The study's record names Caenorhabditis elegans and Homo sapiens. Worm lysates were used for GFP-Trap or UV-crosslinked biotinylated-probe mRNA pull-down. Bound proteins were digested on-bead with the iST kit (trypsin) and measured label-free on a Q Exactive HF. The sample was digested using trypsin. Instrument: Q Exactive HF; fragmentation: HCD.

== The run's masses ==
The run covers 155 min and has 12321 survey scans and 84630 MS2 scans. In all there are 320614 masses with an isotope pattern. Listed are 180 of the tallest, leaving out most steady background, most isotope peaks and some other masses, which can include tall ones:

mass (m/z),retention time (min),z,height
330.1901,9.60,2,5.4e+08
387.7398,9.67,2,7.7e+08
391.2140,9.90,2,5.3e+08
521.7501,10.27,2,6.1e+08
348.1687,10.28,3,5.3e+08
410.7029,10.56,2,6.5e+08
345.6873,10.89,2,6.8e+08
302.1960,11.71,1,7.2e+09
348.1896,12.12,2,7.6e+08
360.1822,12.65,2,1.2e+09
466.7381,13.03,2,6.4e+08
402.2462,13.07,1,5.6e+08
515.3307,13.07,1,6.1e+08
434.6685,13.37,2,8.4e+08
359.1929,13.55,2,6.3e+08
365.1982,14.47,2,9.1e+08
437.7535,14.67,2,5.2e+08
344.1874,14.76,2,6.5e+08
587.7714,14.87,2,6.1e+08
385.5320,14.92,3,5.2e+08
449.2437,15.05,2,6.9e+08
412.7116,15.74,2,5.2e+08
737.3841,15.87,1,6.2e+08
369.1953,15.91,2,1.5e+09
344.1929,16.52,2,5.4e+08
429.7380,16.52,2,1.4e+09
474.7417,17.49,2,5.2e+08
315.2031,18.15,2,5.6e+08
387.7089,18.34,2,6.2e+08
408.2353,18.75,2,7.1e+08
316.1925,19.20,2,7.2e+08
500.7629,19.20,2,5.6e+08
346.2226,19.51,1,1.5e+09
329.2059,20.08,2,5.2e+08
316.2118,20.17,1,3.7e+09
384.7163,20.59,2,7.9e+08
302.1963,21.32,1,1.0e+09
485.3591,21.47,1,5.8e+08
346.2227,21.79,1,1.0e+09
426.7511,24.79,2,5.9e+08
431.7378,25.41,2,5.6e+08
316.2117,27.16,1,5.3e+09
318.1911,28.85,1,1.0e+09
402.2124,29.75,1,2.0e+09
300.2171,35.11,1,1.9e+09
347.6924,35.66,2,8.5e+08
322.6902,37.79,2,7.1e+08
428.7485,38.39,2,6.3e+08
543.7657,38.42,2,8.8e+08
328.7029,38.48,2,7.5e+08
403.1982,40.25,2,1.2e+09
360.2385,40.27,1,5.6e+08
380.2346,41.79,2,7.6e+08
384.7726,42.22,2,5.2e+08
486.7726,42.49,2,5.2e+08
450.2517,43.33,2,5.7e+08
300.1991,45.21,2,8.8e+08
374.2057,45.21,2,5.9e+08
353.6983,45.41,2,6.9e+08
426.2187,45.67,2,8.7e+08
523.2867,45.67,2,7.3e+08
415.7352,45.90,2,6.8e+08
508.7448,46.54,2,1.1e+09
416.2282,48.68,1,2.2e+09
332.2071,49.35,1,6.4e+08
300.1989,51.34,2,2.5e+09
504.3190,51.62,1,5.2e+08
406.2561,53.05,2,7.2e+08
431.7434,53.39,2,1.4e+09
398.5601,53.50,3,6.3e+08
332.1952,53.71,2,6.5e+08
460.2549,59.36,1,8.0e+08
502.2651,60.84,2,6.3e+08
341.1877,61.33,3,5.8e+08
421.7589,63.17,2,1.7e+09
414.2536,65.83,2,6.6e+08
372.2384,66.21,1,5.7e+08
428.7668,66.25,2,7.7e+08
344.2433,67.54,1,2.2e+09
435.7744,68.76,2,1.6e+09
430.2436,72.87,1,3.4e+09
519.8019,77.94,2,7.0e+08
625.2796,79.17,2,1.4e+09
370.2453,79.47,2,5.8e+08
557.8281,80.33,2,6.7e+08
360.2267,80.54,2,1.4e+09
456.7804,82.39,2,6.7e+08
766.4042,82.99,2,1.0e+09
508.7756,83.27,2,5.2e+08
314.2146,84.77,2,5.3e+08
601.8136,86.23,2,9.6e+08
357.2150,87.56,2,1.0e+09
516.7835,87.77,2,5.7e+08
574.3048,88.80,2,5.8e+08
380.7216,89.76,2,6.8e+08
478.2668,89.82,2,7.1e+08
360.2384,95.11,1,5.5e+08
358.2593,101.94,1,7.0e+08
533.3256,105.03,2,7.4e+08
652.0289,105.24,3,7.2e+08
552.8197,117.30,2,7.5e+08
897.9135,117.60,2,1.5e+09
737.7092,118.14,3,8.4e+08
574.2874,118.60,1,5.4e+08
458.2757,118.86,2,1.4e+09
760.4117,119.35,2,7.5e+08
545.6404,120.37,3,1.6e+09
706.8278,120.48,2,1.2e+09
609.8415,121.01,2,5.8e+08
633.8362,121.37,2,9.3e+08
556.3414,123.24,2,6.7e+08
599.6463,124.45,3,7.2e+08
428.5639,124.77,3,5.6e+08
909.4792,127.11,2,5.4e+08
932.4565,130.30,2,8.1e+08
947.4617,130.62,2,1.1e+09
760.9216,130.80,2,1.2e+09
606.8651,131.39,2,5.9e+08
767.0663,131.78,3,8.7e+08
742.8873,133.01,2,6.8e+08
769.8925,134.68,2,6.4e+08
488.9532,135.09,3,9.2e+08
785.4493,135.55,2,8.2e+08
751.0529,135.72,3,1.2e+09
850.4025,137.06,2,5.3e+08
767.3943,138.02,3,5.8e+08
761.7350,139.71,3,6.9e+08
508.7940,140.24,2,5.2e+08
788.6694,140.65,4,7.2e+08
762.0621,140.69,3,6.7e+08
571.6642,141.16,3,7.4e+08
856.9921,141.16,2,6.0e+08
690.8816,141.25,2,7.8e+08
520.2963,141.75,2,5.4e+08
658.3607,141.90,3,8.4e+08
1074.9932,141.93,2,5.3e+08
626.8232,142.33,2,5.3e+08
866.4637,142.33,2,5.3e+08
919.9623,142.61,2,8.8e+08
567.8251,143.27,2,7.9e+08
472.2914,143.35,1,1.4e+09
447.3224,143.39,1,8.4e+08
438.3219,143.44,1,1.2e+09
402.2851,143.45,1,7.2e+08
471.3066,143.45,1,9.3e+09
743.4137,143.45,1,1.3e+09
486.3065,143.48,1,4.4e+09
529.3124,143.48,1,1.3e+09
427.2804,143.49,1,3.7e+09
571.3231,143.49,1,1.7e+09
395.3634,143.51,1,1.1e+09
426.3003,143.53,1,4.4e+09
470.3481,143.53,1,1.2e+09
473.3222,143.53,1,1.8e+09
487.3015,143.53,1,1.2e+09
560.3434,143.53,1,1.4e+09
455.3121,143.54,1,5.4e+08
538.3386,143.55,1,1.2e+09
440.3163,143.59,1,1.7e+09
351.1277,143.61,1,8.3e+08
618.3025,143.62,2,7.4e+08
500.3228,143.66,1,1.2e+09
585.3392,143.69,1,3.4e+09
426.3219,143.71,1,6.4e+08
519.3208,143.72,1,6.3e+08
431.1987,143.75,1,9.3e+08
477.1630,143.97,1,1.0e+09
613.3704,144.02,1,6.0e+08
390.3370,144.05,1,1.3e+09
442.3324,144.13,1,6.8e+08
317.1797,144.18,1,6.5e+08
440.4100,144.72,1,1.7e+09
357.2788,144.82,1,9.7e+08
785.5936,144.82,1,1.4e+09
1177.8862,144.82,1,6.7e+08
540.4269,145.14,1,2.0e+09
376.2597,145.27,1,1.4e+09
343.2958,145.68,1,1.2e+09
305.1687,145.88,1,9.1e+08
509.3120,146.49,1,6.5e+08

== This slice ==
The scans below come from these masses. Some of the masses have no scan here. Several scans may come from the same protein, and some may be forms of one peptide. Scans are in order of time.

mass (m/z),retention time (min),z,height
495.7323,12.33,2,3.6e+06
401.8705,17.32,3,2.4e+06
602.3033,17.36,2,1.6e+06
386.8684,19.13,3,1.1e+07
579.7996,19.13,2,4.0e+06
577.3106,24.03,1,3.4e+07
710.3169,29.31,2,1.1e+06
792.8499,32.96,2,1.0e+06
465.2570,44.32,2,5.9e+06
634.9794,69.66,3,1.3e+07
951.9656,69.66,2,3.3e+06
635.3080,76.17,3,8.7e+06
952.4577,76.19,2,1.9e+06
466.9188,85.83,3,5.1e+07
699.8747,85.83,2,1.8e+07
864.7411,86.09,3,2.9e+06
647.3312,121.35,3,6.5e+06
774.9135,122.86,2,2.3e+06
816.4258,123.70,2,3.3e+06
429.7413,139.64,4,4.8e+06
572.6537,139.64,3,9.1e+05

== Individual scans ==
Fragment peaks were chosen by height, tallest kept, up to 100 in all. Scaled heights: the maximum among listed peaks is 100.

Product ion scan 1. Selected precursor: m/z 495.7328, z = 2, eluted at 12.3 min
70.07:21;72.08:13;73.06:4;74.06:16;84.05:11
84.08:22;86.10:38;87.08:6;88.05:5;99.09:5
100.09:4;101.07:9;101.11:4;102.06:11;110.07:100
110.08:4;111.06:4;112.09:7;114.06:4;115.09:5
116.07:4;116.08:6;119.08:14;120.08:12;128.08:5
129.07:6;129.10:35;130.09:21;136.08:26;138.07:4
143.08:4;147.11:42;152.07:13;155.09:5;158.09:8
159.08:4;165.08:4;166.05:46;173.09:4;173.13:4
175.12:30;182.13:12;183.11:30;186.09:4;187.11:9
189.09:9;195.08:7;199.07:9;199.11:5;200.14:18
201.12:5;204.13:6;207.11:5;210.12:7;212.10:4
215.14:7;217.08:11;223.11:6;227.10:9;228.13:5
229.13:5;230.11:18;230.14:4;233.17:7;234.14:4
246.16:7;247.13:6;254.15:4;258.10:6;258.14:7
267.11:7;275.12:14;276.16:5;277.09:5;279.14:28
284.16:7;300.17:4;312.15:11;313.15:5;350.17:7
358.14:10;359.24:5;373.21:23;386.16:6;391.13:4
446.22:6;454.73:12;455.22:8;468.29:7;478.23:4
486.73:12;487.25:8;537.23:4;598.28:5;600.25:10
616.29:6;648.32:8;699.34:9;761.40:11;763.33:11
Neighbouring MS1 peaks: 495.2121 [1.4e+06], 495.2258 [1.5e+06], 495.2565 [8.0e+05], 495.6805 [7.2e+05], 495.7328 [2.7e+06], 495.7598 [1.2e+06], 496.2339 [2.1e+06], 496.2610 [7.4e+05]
Ion assignments:
y1: 147.11
y2: 276.16
y3: 373.21
y4: 487.25
y5: 616.29
y6: 763.33
b2: 228.13
y1-H2O: 129.10
y1-NH3: 130.09
y2-H2O: 258.14
y5-H2O: 598.28
y6-CH4SO: 699.34
b2-H2O: 210.12
b3-NH3: 358.14
b5-H2O: 600.25
a1: 101.07
a2: 200.14
p-H2O 2+: 486.73
int M[Oxidation]EN: 391.13
imm(P): 70.07
imm(V): 72.08
imm(E-H2O): 84.05
imm(K-NH3): 84.08
imm(K): 101.11
imm(E): 102.06
Likeliest peptide: QVM[Oxidation]ENPEK, high, 99%
Protein: Cytosolic purine 5'-nucleotidase (ntfc-1, Q95X21)

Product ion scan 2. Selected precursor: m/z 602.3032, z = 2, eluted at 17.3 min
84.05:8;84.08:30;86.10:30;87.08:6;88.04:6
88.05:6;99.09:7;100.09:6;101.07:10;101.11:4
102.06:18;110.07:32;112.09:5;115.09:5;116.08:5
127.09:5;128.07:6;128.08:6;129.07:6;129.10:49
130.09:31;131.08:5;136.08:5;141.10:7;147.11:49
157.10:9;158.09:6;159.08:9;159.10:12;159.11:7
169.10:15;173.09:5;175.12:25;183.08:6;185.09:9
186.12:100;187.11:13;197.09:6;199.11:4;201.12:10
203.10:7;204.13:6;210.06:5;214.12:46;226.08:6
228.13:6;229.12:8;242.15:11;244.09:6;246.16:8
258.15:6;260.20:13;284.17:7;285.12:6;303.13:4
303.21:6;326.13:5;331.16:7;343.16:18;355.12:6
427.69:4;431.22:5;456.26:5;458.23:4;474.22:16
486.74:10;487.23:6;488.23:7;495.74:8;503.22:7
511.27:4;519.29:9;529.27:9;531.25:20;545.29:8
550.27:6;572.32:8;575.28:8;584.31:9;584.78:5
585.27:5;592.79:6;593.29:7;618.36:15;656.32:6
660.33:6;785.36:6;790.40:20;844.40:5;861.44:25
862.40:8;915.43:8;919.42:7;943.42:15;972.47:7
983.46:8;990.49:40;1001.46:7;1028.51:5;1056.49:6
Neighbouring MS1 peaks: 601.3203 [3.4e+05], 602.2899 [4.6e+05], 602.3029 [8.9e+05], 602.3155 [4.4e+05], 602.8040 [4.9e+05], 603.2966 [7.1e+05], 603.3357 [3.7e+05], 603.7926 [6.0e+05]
Ion assignments:
y1: 147.11
y2: 303.21
y4: 519.29
y5: 618.36
y7: 790.40
y8: 861.44
y8 2+: 431.22
y9: 990.49
y9 2+: 495.74
b2: 214.12
b3: 343.16
y1-H2O: 129.10
y1-NH3: 130.09
y9-H2O: 972.47
y9-H2O 2+: 486.74
y9-NH3 2+: 487.23
b2-NH3: 197.09
b3-NH3: 326.13
a2: 186.12
p-H2O 2+: 593.29
int AGD: 244.09
imm(E-H2O): 84.05
imm(K-NH3): 84.08
imm(D): 88.04
imm(K): 101.11
imm(E): 102.06
imm(R-NH3): 112.09
Likeliest peptide: NVEAGDVSERK, high, 99%
Protein: Polypeptide N-acetylgalactosaminyltransferase 3 (gly-3, P34678)

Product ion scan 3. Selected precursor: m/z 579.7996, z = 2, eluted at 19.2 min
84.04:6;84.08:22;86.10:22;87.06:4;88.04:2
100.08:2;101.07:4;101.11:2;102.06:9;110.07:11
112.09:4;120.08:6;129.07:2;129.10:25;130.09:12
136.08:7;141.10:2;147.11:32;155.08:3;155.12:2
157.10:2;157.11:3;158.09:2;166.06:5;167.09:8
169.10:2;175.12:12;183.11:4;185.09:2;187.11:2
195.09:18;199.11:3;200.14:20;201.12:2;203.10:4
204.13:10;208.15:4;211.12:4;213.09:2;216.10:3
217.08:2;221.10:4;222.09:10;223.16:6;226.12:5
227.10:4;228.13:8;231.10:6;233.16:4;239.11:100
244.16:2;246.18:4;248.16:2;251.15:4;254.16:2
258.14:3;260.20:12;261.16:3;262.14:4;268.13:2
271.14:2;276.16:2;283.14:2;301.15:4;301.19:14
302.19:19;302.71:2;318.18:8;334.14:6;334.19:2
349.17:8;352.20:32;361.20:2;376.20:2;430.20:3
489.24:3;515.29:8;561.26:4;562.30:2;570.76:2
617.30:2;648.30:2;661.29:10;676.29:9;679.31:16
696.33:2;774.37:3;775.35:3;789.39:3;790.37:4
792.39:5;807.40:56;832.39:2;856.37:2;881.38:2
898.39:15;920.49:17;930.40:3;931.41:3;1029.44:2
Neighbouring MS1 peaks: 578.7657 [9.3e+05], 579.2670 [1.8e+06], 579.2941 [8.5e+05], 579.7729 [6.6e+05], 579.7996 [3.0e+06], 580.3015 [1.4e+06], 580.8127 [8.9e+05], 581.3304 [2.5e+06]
Ion assignments:
y1: 147.11
y2: 262.14
y6: 807.40
y7: 920.49
b2: 239.11
b3: 352.20
y1-H2O: 129.10
y1-NH3: 130.09
y6-H2O: 789.39
y6-NH3: 790.37
b2-H2O: 221.10
b3-H2O: 334.19
b6-NH3 2+: 376.20
a2: 211.12
int HI-CO: 223.16
int HI: 251.15
int PYRED: 661.29
imm(E-H2O): 84.04
imm(K-NH3): 84.08
imm(L/I): 86.10
imm(D): 88.04
imm(K): 101.11
imm(E): 102.06
imm(H): 110.07
imm(R-NH3): 112.09
imm(Y): 136.08
Likeliest peptide: THIPYREDK, fairly high, 95%
Protein: Casein kinase I isoform alpha (kin-19, P42168)

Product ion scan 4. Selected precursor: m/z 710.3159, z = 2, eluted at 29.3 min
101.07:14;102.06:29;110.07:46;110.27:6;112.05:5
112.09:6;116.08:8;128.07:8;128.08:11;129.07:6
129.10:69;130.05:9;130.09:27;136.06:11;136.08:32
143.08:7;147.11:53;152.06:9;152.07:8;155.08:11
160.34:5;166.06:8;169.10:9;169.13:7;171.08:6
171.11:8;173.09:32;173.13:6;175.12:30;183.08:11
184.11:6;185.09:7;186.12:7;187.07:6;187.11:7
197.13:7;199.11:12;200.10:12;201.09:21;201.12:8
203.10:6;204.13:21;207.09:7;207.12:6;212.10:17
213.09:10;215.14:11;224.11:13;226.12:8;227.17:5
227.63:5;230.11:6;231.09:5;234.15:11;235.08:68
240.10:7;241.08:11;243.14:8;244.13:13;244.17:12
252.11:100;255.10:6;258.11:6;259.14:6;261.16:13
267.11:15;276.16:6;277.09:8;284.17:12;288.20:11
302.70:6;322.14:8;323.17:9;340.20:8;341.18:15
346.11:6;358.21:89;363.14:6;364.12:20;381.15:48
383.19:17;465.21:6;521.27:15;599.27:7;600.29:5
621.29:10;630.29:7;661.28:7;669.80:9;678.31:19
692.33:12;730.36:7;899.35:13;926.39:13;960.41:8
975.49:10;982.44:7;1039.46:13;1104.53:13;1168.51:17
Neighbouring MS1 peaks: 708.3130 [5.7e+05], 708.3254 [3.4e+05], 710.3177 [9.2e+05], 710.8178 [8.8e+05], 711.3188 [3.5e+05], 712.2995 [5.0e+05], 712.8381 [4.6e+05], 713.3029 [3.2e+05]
Ion assignments:
y1: 147.11
y2: 261.16
y3: 358.21
y4: 521.27
y7: 926.39
y8: 1039.46
y9: 1168.51
b2: 252.11
b3: 381.15
b7: 899.35
y1-H2O: 129.10
y1-NH3: 130.09
y2-NH3: 244.13
y3-H2O: 340.20
y3-NH3: 341.18
b2-NH3: 235.08
b3-H2O: 363.14
b3-NH3: 364.12
a2: 224.11
p-CH4SO 2+: 678.31
int PN-CO: 184.11
int PN: 212.10
int EI-CO: 215.14
int EI: 243.14
int HE: 267.11
int EM[Oxidation]: 277.09
imm(E): 102.06
imm(H): 110.07
imm(Y): 136.08
Likeliest peptide: NHEIEEM[Oxidation]YPNK, high, 99%
Protein: Cytosolic purine 5'-nucleotidase (ntfc-1, Q95X21)

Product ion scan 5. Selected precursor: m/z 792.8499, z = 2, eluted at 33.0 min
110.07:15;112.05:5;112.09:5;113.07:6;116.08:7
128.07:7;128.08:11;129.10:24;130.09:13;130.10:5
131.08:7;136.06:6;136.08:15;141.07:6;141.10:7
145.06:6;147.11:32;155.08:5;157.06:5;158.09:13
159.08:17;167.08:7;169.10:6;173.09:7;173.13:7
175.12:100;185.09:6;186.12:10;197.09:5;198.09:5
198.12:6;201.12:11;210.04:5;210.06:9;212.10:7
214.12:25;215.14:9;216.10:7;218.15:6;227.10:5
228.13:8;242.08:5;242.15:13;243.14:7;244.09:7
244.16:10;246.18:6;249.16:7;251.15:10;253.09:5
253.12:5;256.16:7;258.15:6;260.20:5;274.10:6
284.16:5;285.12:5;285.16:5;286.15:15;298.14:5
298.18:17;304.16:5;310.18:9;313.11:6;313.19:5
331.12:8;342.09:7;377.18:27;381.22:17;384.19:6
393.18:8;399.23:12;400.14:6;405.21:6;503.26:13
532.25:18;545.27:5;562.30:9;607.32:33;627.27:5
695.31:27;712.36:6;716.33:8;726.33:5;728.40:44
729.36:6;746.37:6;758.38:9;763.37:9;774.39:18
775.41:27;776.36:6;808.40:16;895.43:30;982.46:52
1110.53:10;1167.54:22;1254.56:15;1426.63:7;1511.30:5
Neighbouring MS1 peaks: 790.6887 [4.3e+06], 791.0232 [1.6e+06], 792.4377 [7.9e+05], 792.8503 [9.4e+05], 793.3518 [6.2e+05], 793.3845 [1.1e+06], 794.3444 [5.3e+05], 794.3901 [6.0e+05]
Ion assignments:
y1: 175.12
y2: 304.16
y4: 532.25
y5: 695.31
y6: 808.40
y7: 895.43
y8: 982.46
y9: 1110.53
y10: 1167.54
y11: 1254.56
y13: 1426.63
b2: 159.08
b3: 216.10
b4: 331.12
y1-NH3: 158.09
y2-H2O: 286.15
b2-H2O: 141.07
b3-H2O: 198.09
b4-H2O: 313.11
b5-H2O: 400.14
a2: 131.08
int TGD: 274.10
imm(R-NH3): 112.09
imm(Y): 136.08
Likeliest peptide: GTGDSGQSSLYNNER, high, 99%
Protein: Corrinoid adenosyltransferase MMAB (mmab-1, Q18218)

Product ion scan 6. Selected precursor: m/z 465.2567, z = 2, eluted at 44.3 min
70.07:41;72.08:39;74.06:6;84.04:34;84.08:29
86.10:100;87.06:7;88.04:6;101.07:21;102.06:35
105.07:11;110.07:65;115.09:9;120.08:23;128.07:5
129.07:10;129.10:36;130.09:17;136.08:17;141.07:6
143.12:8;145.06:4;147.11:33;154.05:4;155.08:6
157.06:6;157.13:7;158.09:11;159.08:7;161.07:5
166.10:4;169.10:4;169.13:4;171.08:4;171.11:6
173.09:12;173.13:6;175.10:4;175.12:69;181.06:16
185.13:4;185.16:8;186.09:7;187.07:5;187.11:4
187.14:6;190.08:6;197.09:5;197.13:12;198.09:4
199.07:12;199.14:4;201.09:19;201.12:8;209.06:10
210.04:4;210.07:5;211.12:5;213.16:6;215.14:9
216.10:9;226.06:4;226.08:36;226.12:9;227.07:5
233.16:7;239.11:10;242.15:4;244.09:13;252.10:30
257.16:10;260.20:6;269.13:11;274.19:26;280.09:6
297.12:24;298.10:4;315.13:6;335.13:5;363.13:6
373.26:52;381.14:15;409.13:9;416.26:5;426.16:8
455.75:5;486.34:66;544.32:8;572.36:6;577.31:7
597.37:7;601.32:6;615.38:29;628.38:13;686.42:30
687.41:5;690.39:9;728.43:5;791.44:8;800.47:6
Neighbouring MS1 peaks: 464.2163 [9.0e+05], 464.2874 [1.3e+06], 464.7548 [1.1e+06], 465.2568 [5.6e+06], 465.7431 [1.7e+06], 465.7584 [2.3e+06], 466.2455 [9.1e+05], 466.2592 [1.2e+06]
Ion assignments:
y1: 175.12
y2: 274.19
y3: 373.26
y4: 486.34
y5: 615.38
y6: 686.42
y7: 800.47
b2: 244.09
b3: 315.13
y1-NH3: 158.09
y2-NH3: 257.16
y5-H2O: 597.37
b2-H2O: 226.08
b2-NH3: 227.07
b3-H2O: 297.12
b3-NH3: 298.10
b4-H2O: 426.16
a1: 102.06
a2: 216.10
int AE-CO: 173.09
int IV-CO: 185.16
int NA: 186.09
int VV: 199.14
int AE: 201.09
int IV: 213.16
imm(V): 72.08
imm(E-H2O): 84.04
imm(L/I): 86.10
imm(N): 87.06
Likeliest peptide: ENAEIVVR, high, 99%
Protein: S-formylglutathione hydrolase (CELE_Y48G10A.1, G5EF86)

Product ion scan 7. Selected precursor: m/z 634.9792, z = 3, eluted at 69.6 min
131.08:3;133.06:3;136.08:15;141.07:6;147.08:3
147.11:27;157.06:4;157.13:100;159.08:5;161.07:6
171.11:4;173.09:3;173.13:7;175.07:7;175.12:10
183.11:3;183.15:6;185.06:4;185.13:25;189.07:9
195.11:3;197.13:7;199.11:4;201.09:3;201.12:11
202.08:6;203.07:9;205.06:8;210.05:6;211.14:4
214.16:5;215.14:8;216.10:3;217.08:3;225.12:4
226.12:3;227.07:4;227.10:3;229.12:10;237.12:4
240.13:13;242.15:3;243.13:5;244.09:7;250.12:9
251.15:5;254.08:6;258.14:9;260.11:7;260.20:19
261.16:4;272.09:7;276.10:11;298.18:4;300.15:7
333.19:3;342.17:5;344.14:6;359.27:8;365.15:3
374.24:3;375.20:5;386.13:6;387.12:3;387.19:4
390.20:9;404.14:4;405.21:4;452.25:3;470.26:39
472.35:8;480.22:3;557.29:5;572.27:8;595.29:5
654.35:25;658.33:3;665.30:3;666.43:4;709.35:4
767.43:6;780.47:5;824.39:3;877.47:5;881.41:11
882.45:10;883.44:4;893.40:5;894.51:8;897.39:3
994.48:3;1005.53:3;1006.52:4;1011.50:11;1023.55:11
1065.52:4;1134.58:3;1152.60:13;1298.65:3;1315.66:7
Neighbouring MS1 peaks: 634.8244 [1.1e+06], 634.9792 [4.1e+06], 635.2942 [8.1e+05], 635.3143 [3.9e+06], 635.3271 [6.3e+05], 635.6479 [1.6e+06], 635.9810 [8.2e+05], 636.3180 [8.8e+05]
Ion assignments:
y1: 147.11
y2: 260.20
y3: 359.27
y4: 472.35
y6: 666.43
y7: 780.47
y8: 894.51
y9: 1023.55
y10: 1152.60
y11: 1315.66
y11 2+: 658.33
b2: 185.13
b3: 300.15
y9-H2O: 1005.53
y9-NH3: 1006.52
y10-H2O: 1134.58
a2: 157.13
int SNY: 365.15
int DSSN: 404.14
imm(Y): 136.08
Likeliest peptide: AIDSSNYEENNGHLVIK, high, 99%
Protein: Cuticle protein (CELE_E04F6.8, Q19063)

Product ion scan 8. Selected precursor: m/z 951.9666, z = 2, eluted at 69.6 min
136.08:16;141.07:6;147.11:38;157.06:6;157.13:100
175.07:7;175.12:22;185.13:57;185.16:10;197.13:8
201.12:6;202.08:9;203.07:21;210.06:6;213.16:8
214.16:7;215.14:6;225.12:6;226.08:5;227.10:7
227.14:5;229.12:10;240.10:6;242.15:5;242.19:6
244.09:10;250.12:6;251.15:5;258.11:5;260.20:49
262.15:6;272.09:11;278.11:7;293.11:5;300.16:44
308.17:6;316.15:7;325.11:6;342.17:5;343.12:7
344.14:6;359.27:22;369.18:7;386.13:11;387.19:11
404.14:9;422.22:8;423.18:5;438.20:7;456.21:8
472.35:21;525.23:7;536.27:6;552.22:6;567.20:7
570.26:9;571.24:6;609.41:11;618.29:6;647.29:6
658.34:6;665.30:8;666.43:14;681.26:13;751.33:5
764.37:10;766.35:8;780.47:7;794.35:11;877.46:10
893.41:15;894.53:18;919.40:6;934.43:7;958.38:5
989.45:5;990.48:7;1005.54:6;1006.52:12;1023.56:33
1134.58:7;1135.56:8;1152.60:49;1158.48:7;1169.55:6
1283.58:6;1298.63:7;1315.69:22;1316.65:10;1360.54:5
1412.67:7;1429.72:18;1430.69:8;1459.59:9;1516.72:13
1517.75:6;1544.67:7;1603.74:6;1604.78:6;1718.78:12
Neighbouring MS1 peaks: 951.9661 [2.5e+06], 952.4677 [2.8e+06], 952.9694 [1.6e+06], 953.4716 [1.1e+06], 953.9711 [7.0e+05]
The same neutral mass as scan 7, at another charge and at about the same time. The peaks in common include scan 7's y2, y3, y4, y6, y7, y9, y10 and y11 2+.
Ion assignments:
y1: 147.11
y2: 260.20
y3: 359.27
y4: 472.35
y5: 609.41
y6: 666.43
y7: 780.47
y9: 1023.56
y10: 1152.60
y11 2+: 658.34
y12: 1429.72
y15: 1718.78
b2: 185.13
b3: 300.16
b4: 387.19
b7: 751.33
b14: 1544.67
y2-H2O: 242.19
y9-H2O: 1005.54
y9-NH3: 1006.52
y10-H2O: 1134.58
y10-NH3: 1135.56
y11-NH3: 1298.63
y12-NH3: 1412.67
b4-H2O: 369.18
b5-H2O: 456.21
b6-H2O: 570.26
b6-NH3: 571.24
a2: 157.13
int SS-H2O: 157.06
int SS: 175.07
int LV-CO: 185.16
int ID-CO: 201.12
int SN: 202.08
int DS: 203.07
int LV: 213.16
int EN-H2O: 226.08
int ID: 229.12
int EN: 244.09
int NY-CO: 250.12
int HL: 251.15
int NY: 278.11
int YE: 293.11
int IDS: 316.15
int DSSN: 404.14
int NGHL: 422.22
int NNGH: 423.18
imm(Y): 136.08
Likeliest peptide: AIDSSNYEENNGHLVIK, high, 99%
Protein: Cuticle protein (CELE_E04F6.8, Q19063)

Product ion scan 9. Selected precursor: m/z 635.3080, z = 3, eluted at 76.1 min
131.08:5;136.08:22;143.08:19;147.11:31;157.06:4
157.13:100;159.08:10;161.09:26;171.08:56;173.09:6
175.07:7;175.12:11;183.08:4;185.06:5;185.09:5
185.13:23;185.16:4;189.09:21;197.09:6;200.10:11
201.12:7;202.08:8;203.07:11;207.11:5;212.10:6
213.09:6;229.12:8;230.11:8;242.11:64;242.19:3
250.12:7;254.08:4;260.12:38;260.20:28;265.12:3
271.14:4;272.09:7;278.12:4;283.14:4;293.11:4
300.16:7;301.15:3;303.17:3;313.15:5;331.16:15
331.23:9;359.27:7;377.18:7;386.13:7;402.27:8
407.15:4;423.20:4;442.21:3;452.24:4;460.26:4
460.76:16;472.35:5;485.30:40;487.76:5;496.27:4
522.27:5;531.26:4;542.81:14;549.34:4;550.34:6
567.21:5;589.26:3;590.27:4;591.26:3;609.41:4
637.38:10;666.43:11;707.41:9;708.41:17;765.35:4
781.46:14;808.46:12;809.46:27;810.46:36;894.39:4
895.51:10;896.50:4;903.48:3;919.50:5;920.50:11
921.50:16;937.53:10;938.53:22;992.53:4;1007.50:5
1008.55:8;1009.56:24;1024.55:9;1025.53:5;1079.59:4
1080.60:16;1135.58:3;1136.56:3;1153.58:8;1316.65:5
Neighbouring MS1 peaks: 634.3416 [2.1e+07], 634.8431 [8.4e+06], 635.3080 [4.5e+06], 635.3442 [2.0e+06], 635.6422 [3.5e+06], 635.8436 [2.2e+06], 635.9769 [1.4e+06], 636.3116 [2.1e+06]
Relative to scan 8, the neutral mass is about 0.98 Da heavier. The peaks in common include scan 8's b2, b3, y1, y2, y3, y4, y5 and y6. Shifted by that mass: that scan's y7 to 781.46, y9 to 1024.55, y10 to 1153.58.
Ion assignments:
y1: 147.11
y2: 260.20
y3: 359.27
y4: 472.35
y5: 609.41
y6: 666.43
y7: 781.46
y8: 895.51
y9: 1024.55
y10: 1153.58
y11: 1316.65
b2: 185.13
b3: 300.16
y2-H2O: 242.19
y9-NH3: 1007.50
y10-H2O: 1135.58
y10-NH3: 1136.56
a2: 157.13
int NYE: 407.15
int N[Deamidated]GHL: 423.20
imm(Y): 136.08
Likeliest peptide: AIDSSNYEENN[Deamidated]GHLVIK, high, 99%
Protein: Cuticle protein (CELE_E04F6.8, Q19063)

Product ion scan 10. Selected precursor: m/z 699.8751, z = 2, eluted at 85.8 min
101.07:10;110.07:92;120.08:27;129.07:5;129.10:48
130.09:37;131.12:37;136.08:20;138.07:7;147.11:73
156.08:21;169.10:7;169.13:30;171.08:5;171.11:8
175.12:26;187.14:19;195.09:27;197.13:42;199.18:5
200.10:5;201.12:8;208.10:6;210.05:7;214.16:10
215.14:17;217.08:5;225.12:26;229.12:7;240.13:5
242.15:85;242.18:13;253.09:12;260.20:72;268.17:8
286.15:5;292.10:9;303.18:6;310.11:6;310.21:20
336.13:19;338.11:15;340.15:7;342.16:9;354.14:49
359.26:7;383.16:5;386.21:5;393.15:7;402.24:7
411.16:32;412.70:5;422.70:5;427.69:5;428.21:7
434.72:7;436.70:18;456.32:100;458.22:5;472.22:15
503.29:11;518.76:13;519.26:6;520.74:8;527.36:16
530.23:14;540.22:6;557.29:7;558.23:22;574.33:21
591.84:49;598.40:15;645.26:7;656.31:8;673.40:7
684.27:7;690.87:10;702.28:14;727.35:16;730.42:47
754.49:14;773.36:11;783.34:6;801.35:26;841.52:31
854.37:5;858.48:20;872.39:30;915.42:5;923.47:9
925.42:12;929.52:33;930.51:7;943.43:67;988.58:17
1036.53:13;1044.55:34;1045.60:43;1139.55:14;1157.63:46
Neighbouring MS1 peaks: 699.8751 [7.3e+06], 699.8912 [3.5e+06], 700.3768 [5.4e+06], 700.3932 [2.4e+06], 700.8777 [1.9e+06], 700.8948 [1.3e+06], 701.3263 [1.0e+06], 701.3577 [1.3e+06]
Ion assignments:
y1: 147.11
y2: 260.20
y3: 359.26
y4: 456.32
y5: 527.36
y6: 598.40
y8: 754.49
y9: 841.52
y10: 988.58
y11: 1045.60
y12 2+: 591.84
b2: 217.08
b3: 354.14
b4: 411.16
b5: 558.23
b6: 645.26
b7: 702.28
b8: 801.35
b9: 872.39
b9 2+: 436.70
b10: 943.43
b10 2+: 472.22
b11 2+: 520.74
b12: 1139.55
y1-H2O: 129.10
y1-NH3: 130.09
y2-H2O: 242.18
b3-H2O: 336.13
b4-H2O: 393.15
b5-H2O: 540.22
b7-H2O: 684.27
b8-H2O: 783.34
b9-H2O: 854.37
b9-H2O 2+: 427.69
b10-H2O: 925.42
a5: 530.23
a8: 773.36
p-H2O 2+: 690.87
int AP: 169.10
int PV-CO: 169.13
int VA: 171.11
int HG: 195.09
int PV: 197.13
int AAP: 240.13
int VAA: 242.15
int DH: 253.09
int APV: 268.17
int DHG: 310.11
int PVL: 310.21
int HGF: 342.16
imm(H): 110.07
imm(F): 120.08
Likeliest peptide: TDHGFSGVAAPVLK, high, 99%
Protein: Cuticle protein (CELE_E04F6.8, Q19063)

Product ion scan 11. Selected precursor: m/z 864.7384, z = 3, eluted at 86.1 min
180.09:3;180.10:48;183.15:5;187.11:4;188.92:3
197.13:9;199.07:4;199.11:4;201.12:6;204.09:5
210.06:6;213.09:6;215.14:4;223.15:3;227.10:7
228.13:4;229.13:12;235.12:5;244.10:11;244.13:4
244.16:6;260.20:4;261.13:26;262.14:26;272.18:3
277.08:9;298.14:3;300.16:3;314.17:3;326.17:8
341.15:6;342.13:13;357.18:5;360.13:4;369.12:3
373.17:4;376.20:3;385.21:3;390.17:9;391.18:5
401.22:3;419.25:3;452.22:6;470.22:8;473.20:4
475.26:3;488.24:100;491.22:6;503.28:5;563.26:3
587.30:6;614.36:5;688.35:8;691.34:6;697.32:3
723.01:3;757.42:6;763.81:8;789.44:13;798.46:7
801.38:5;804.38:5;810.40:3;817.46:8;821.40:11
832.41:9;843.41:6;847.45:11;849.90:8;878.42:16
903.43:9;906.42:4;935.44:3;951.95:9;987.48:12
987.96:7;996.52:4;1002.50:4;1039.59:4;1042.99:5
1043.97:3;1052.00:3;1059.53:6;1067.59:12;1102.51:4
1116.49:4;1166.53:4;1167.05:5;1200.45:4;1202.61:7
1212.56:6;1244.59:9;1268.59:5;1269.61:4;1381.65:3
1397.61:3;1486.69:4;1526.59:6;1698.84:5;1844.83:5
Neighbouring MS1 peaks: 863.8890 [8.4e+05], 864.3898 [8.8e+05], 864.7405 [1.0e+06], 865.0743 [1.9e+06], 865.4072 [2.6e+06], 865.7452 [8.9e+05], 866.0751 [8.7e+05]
Ion assignments:
y2: 262.14
y3: 391.18
y4: 488.24
y5: 587.30
y6: 688.35
y10: 1002.50
y11: 1059.53
y13: 1244.59
y14: 1381.65
y14 2+: 691.34
y16 2+: 801.38
y17: 1698.84
y17 2+: 849.90
y18 2+: 878.42
y19 2+: 951.95
y20 2+: 987.48
y23 2+: 1166.53
b2: 261.13
b3: 390.17
b4: 491.22
y2-H2O: 244.13
y3-H2O: 373.17
y4-H2O: 470.22
y7-H2O 2+: 385.21
y21-NH3 2+: 1042.99
b2-CH4SO: 197.13
b3-CH4SO: 326.17
b4-H2O: 473.20
b21-H2O 2+: 1043.97
p-CH4SO 3+: 843.41
int PE-CO: 199.11
int VT: 201.12
int PE: 227.10
int M[Oxidation]E: 277.08
int PED: 342.13
Likeliest peptide: LM[Oxidation]ETQAFGPGYHGQGGTGVTVPEDK, high, 99%
Protein: Polypeptide N-acetylgalactosaminyltransferase 3 (gly-3, P34678)

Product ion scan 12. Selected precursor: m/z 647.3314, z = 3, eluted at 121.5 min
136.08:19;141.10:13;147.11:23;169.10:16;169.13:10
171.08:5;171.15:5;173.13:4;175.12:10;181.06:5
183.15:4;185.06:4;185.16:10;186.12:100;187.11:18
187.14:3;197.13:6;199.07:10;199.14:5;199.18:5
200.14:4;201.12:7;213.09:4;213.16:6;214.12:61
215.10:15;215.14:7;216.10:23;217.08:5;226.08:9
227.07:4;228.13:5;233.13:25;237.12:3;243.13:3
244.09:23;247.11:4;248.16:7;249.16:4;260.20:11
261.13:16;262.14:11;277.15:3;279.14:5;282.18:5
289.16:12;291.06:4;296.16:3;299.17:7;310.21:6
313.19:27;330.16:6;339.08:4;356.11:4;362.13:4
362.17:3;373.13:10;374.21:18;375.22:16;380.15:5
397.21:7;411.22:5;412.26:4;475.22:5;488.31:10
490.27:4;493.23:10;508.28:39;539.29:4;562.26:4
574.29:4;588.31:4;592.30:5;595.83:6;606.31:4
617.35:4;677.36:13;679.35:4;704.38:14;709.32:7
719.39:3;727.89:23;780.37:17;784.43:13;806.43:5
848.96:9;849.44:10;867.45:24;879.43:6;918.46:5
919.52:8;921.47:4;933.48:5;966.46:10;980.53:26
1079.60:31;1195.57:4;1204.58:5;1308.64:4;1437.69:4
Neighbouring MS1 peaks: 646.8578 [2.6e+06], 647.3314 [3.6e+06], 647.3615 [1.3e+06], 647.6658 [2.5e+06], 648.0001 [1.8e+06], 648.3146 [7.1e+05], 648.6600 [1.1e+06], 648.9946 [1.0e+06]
Ion assignments:
y1: 147.11
y2: 260.20
y8: 921.47
y9 2+: 539.29
y10 2+: 595.83
y11 2+: 677.36
y12 2+: 727.89
y13 2+: 784.43
y14 2+: 848.96
b2: 244.09
b3: 373.13
b2-H2O: 226.08
b2-NH3: 227.07
b3-NH3: 356.11
a2: 216.10
imm(Y): 136.08
Likeliest peptide: NEELTYLRPDSFTNLK, high, 99%
Protein: Corrinoid adenosyltransferase MMAB (mmab-1, Q18218)

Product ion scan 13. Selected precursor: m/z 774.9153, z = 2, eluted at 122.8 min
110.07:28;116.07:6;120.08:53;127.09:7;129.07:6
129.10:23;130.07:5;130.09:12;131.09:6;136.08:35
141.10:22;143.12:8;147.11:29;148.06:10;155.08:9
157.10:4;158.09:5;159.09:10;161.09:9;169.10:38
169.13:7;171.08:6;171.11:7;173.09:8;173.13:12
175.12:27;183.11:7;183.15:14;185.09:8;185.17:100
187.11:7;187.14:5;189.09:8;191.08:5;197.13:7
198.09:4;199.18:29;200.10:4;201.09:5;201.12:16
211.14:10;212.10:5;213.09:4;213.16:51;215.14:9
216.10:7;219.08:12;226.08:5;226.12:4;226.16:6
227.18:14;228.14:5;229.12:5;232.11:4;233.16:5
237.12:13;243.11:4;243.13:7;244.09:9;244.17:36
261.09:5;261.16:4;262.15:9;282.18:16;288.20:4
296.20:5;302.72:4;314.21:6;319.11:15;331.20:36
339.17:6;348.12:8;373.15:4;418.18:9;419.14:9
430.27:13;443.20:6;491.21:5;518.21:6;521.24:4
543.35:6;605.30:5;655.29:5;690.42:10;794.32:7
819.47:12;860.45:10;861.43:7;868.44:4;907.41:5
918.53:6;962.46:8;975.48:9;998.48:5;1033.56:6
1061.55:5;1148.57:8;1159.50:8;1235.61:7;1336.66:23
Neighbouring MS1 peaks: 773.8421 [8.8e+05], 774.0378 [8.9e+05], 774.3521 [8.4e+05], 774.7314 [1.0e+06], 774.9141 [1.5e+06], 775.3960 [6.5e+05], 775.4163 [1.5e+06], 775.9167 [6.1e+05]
Ion assignments:
y1: 147.11
y2: 244.17
y3: 331.20
y4: 430.27
y5: 543.35
y6: 690.42
y8: 918.53
y9: 1033.56
y11: 1235.61
y12: 1336.66
b2: 213.16
b3: 314.21
y1-H2O: 129.10
y1-NH3: 130.09
y2-H2O: 226.16
b3-H2O: 296.20
a2: 185.17
int DVEF: 491.21
imm(F): 120.08
Likeliest peptide: IVTSDDVEFIVSPK, high, 99%
Protein: Skp1-related protein (skr-5, Q9XU27)

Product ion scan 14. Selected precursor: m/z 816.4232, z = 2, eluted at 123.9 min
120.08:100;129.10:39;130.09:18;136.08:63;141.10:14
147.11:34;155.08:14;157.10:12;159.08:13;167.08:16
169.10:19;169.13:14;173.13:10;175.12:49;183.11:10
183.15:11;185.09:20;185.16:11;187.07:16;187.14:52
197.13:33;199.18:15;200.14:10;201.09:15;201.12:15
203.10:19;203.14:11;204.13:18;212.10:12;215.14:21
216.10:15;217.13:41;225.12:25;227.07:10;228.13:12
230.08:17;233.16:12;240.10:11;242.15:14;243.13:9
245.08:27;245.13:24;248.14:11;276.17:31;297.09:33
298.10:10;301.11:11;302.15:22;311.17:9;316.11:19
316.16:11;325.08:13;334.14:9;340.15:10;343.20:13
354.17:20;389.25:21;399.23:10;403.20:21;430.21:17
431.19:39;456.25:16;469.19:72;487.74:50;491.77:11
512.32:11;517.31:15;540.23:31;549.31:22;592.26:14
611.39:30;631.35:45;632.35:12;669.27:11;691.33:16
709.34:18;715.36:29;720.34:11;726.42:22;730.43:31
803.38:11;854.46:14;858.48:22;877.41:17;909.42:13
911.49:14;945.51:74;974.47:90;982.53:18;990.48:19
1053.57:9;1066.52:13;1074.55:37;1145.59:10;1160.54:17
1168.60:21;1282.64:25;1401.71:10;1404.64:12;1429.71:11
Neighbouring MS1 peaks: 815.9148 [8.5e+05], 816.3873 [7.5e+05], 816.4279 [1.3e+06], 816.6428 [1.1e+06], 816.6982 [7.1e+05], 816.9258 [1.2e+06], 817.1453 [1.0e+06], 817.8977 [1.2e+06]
Ion assignments:
y2: 203.14
b3: 399.23
b4: 512.32
b5: 611.39
b6: 726.42
b7: 854.46
b8: 911.49
b8 2+: 456.25
b9: 982.53
b9 2+: 491.77
b10: 1053.57
b11: 1168.60
b12: 1282.64
b13: 1429.71
b13 2+: 715.36
a13: 1401.71
imm(F): 120.08
Likeliest peptide: REILVDQGAADNFLA, fairly high, 95%
Protein: S-formylglutathione hydrolase (CELE_Y48G10A.1, G5EF86)

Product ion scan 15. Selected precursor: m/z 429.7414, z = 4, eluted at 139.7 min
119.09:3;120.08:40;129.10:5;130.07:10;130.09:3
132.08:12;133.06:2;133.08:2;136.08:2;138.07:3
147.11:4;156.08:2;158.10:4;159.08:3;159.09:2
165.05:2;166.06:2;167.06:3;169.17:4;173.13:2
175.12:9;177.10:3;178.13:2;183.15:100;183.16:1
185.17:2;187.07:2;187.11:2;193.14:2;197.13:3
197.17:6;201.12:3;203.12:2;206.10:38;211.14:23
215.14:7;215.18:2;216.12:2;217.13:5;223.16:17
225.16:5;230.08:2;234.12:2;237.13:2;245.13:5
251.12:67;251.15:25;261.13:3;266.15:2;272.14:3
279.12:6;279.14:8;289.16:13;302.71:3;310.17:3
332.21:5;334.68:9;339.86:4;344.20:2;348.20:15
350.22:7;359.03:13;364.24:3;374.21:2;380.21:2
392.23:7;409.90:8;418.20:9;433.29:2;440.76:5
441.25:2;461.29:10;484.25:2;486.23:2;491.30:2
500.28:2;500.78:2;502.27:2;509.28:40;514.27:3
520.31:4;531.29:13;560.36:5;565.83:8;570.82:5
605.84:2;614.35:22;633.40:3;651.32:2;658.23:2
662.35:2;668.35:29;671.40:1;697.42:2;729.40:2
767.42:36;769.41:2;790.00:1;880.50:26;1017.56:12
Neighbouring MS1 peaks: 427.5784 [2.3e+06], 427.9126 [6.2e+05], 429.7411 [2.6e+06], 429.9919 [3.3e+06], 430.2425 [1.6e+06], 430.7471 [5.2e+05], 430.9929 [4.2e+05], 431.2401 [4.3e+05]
Ion assignments:
y1: 175.12
y2: 289.16
y3: 418.20
y4: 531.29
y4 2+: 266.15
y5: 668.35
y5 2+: 334.68
y6: 767.42
y7: 880.50
y7 2+: 440.76
y8: 1017.56
y8 2+: 509.28
y8 3+: 339.86
y9 2+: 565.83
y10 2+: 614.35
y10 3+: 409.90
b2: 279.12
y1-NH3: 158.10
y2-NH3: 272.14
y5-NH3: 651.32
y8-H2O 2+: 500.28
y10-NH3 2+: 605.84
a2: 251.12
int PI-CO: 183.15
int PI: 211.14
int FP-CO: 217.13
int IH-CO: 223.16
int VH: 237.13
int FP: 245.13
int IH: 251.15
int PIH: 348.20
int HLV: 350.22
int IHL: 364.24
int IPIH: 461.29
int PIHLV: 560.36
int PIHLVH: 697.42
imm(F): 120.08
y8-H2O 2+ iso1: 500.78
Likeliest peptide: MFPIPIHLVHLENR, high, 99%
Protein: Polypeptide N-acetylgalactosaminyltransferase 3 (gly-3, P34678)

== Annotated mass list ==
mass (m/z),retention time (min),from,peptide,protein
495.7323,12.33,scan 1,QVM[Oxidation]ENPEK,ntfc-1
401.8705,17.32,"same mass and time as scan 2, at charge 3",NVEAGDVSERK,gly-3
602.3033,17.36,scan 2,NVEAGDVSERK,gly-3
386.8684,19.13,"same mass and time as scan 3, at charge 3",THIPYREDK,kin-19
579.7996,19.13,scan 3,THIPYREDK,kin-19
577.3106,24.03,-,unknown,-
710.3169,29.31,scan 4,NHEIEEM[Oxidation]YPNK,ntfc-1
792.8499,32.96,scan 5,GTGDSGQSSLYNNER,mmab-1
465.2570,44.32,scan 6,ENAEIVVR,S-formylglutathione hydrolase (G5EF86)
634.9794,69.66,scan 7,AIDSSNYEENNGHLVIK,Cuticle protein (Q19063)
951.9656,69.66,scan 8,AIDSSNYEENNGHLVIK,Cuticle protein (Q19063)
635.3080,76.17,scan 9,AIDSSNYEENN[Deamidated]GHLVIK,Cuticle protein (Q19063)
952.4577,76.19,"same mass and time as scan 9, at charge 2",AIDSSNYEENN[Deamidated]GHLVIK,Cuticle protein (Q19063)
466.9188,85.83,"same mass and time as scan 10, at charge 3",TDHGFSGVAAPVLK,Cuticle protein (Q19063)
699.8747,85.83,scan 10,TDHGFSGVAAPVLK,Cuticle protein (Q19063)
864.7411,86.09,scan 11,LM[Oxidation]ETQAFGPGYHGQGGTGVTVPEDK,gly-3
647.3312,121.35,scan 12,NEELTYLRPDSFTNLK,mmab-1
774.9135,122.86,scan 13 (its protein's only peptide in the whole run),IVTSDDVEFIVSPK,skr-5 (rests on one peptide)
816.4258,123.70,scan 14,REILVDQGAADNFLA,S-formylglutathione hydrolase (G5EF86)
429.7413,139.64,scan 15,MFPIPIHLVHLENR,gly-3
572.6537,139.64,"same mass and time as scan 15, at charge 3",MFPIPIHLVHLENR,gly-3

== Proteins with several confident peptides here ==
- Scans 1 and 4: 2 peptides of Cytosolic purine 5'-nucleotidase (ntfc-1, Q95X21). These scans cover residues 111-121 and 199-206 of its 559 residues.
- Scans 2, 11 and 15: 3 peptides of Polypeptide N-acetylgalactosaminyltransferase 3 (gly-3, P34678). These scans cover residues 98-122, 227-240 and 444-454 of its 612 residues.
- Scans 5 and 12: 2 peptides of Corrinoid adenosyltransferase MMAB (mmab-1, Q18218). These scans cover residues 15-29 and 189-204 of its 214 residues.
- Scans 6 and 14: 2 peptides of S-formylglutathione hydrolase (CELE_Y48G10A.1, G5EF86). These scans cover residues 218-232 and 243-250 of its 280 residues.
- Scans 7, 8, 9 and 10: 2 peptides of Cuticle protein (CELE_E04F6.8, Q19063). These scans cover residues 73-89 and 111-124 of its 128 residues.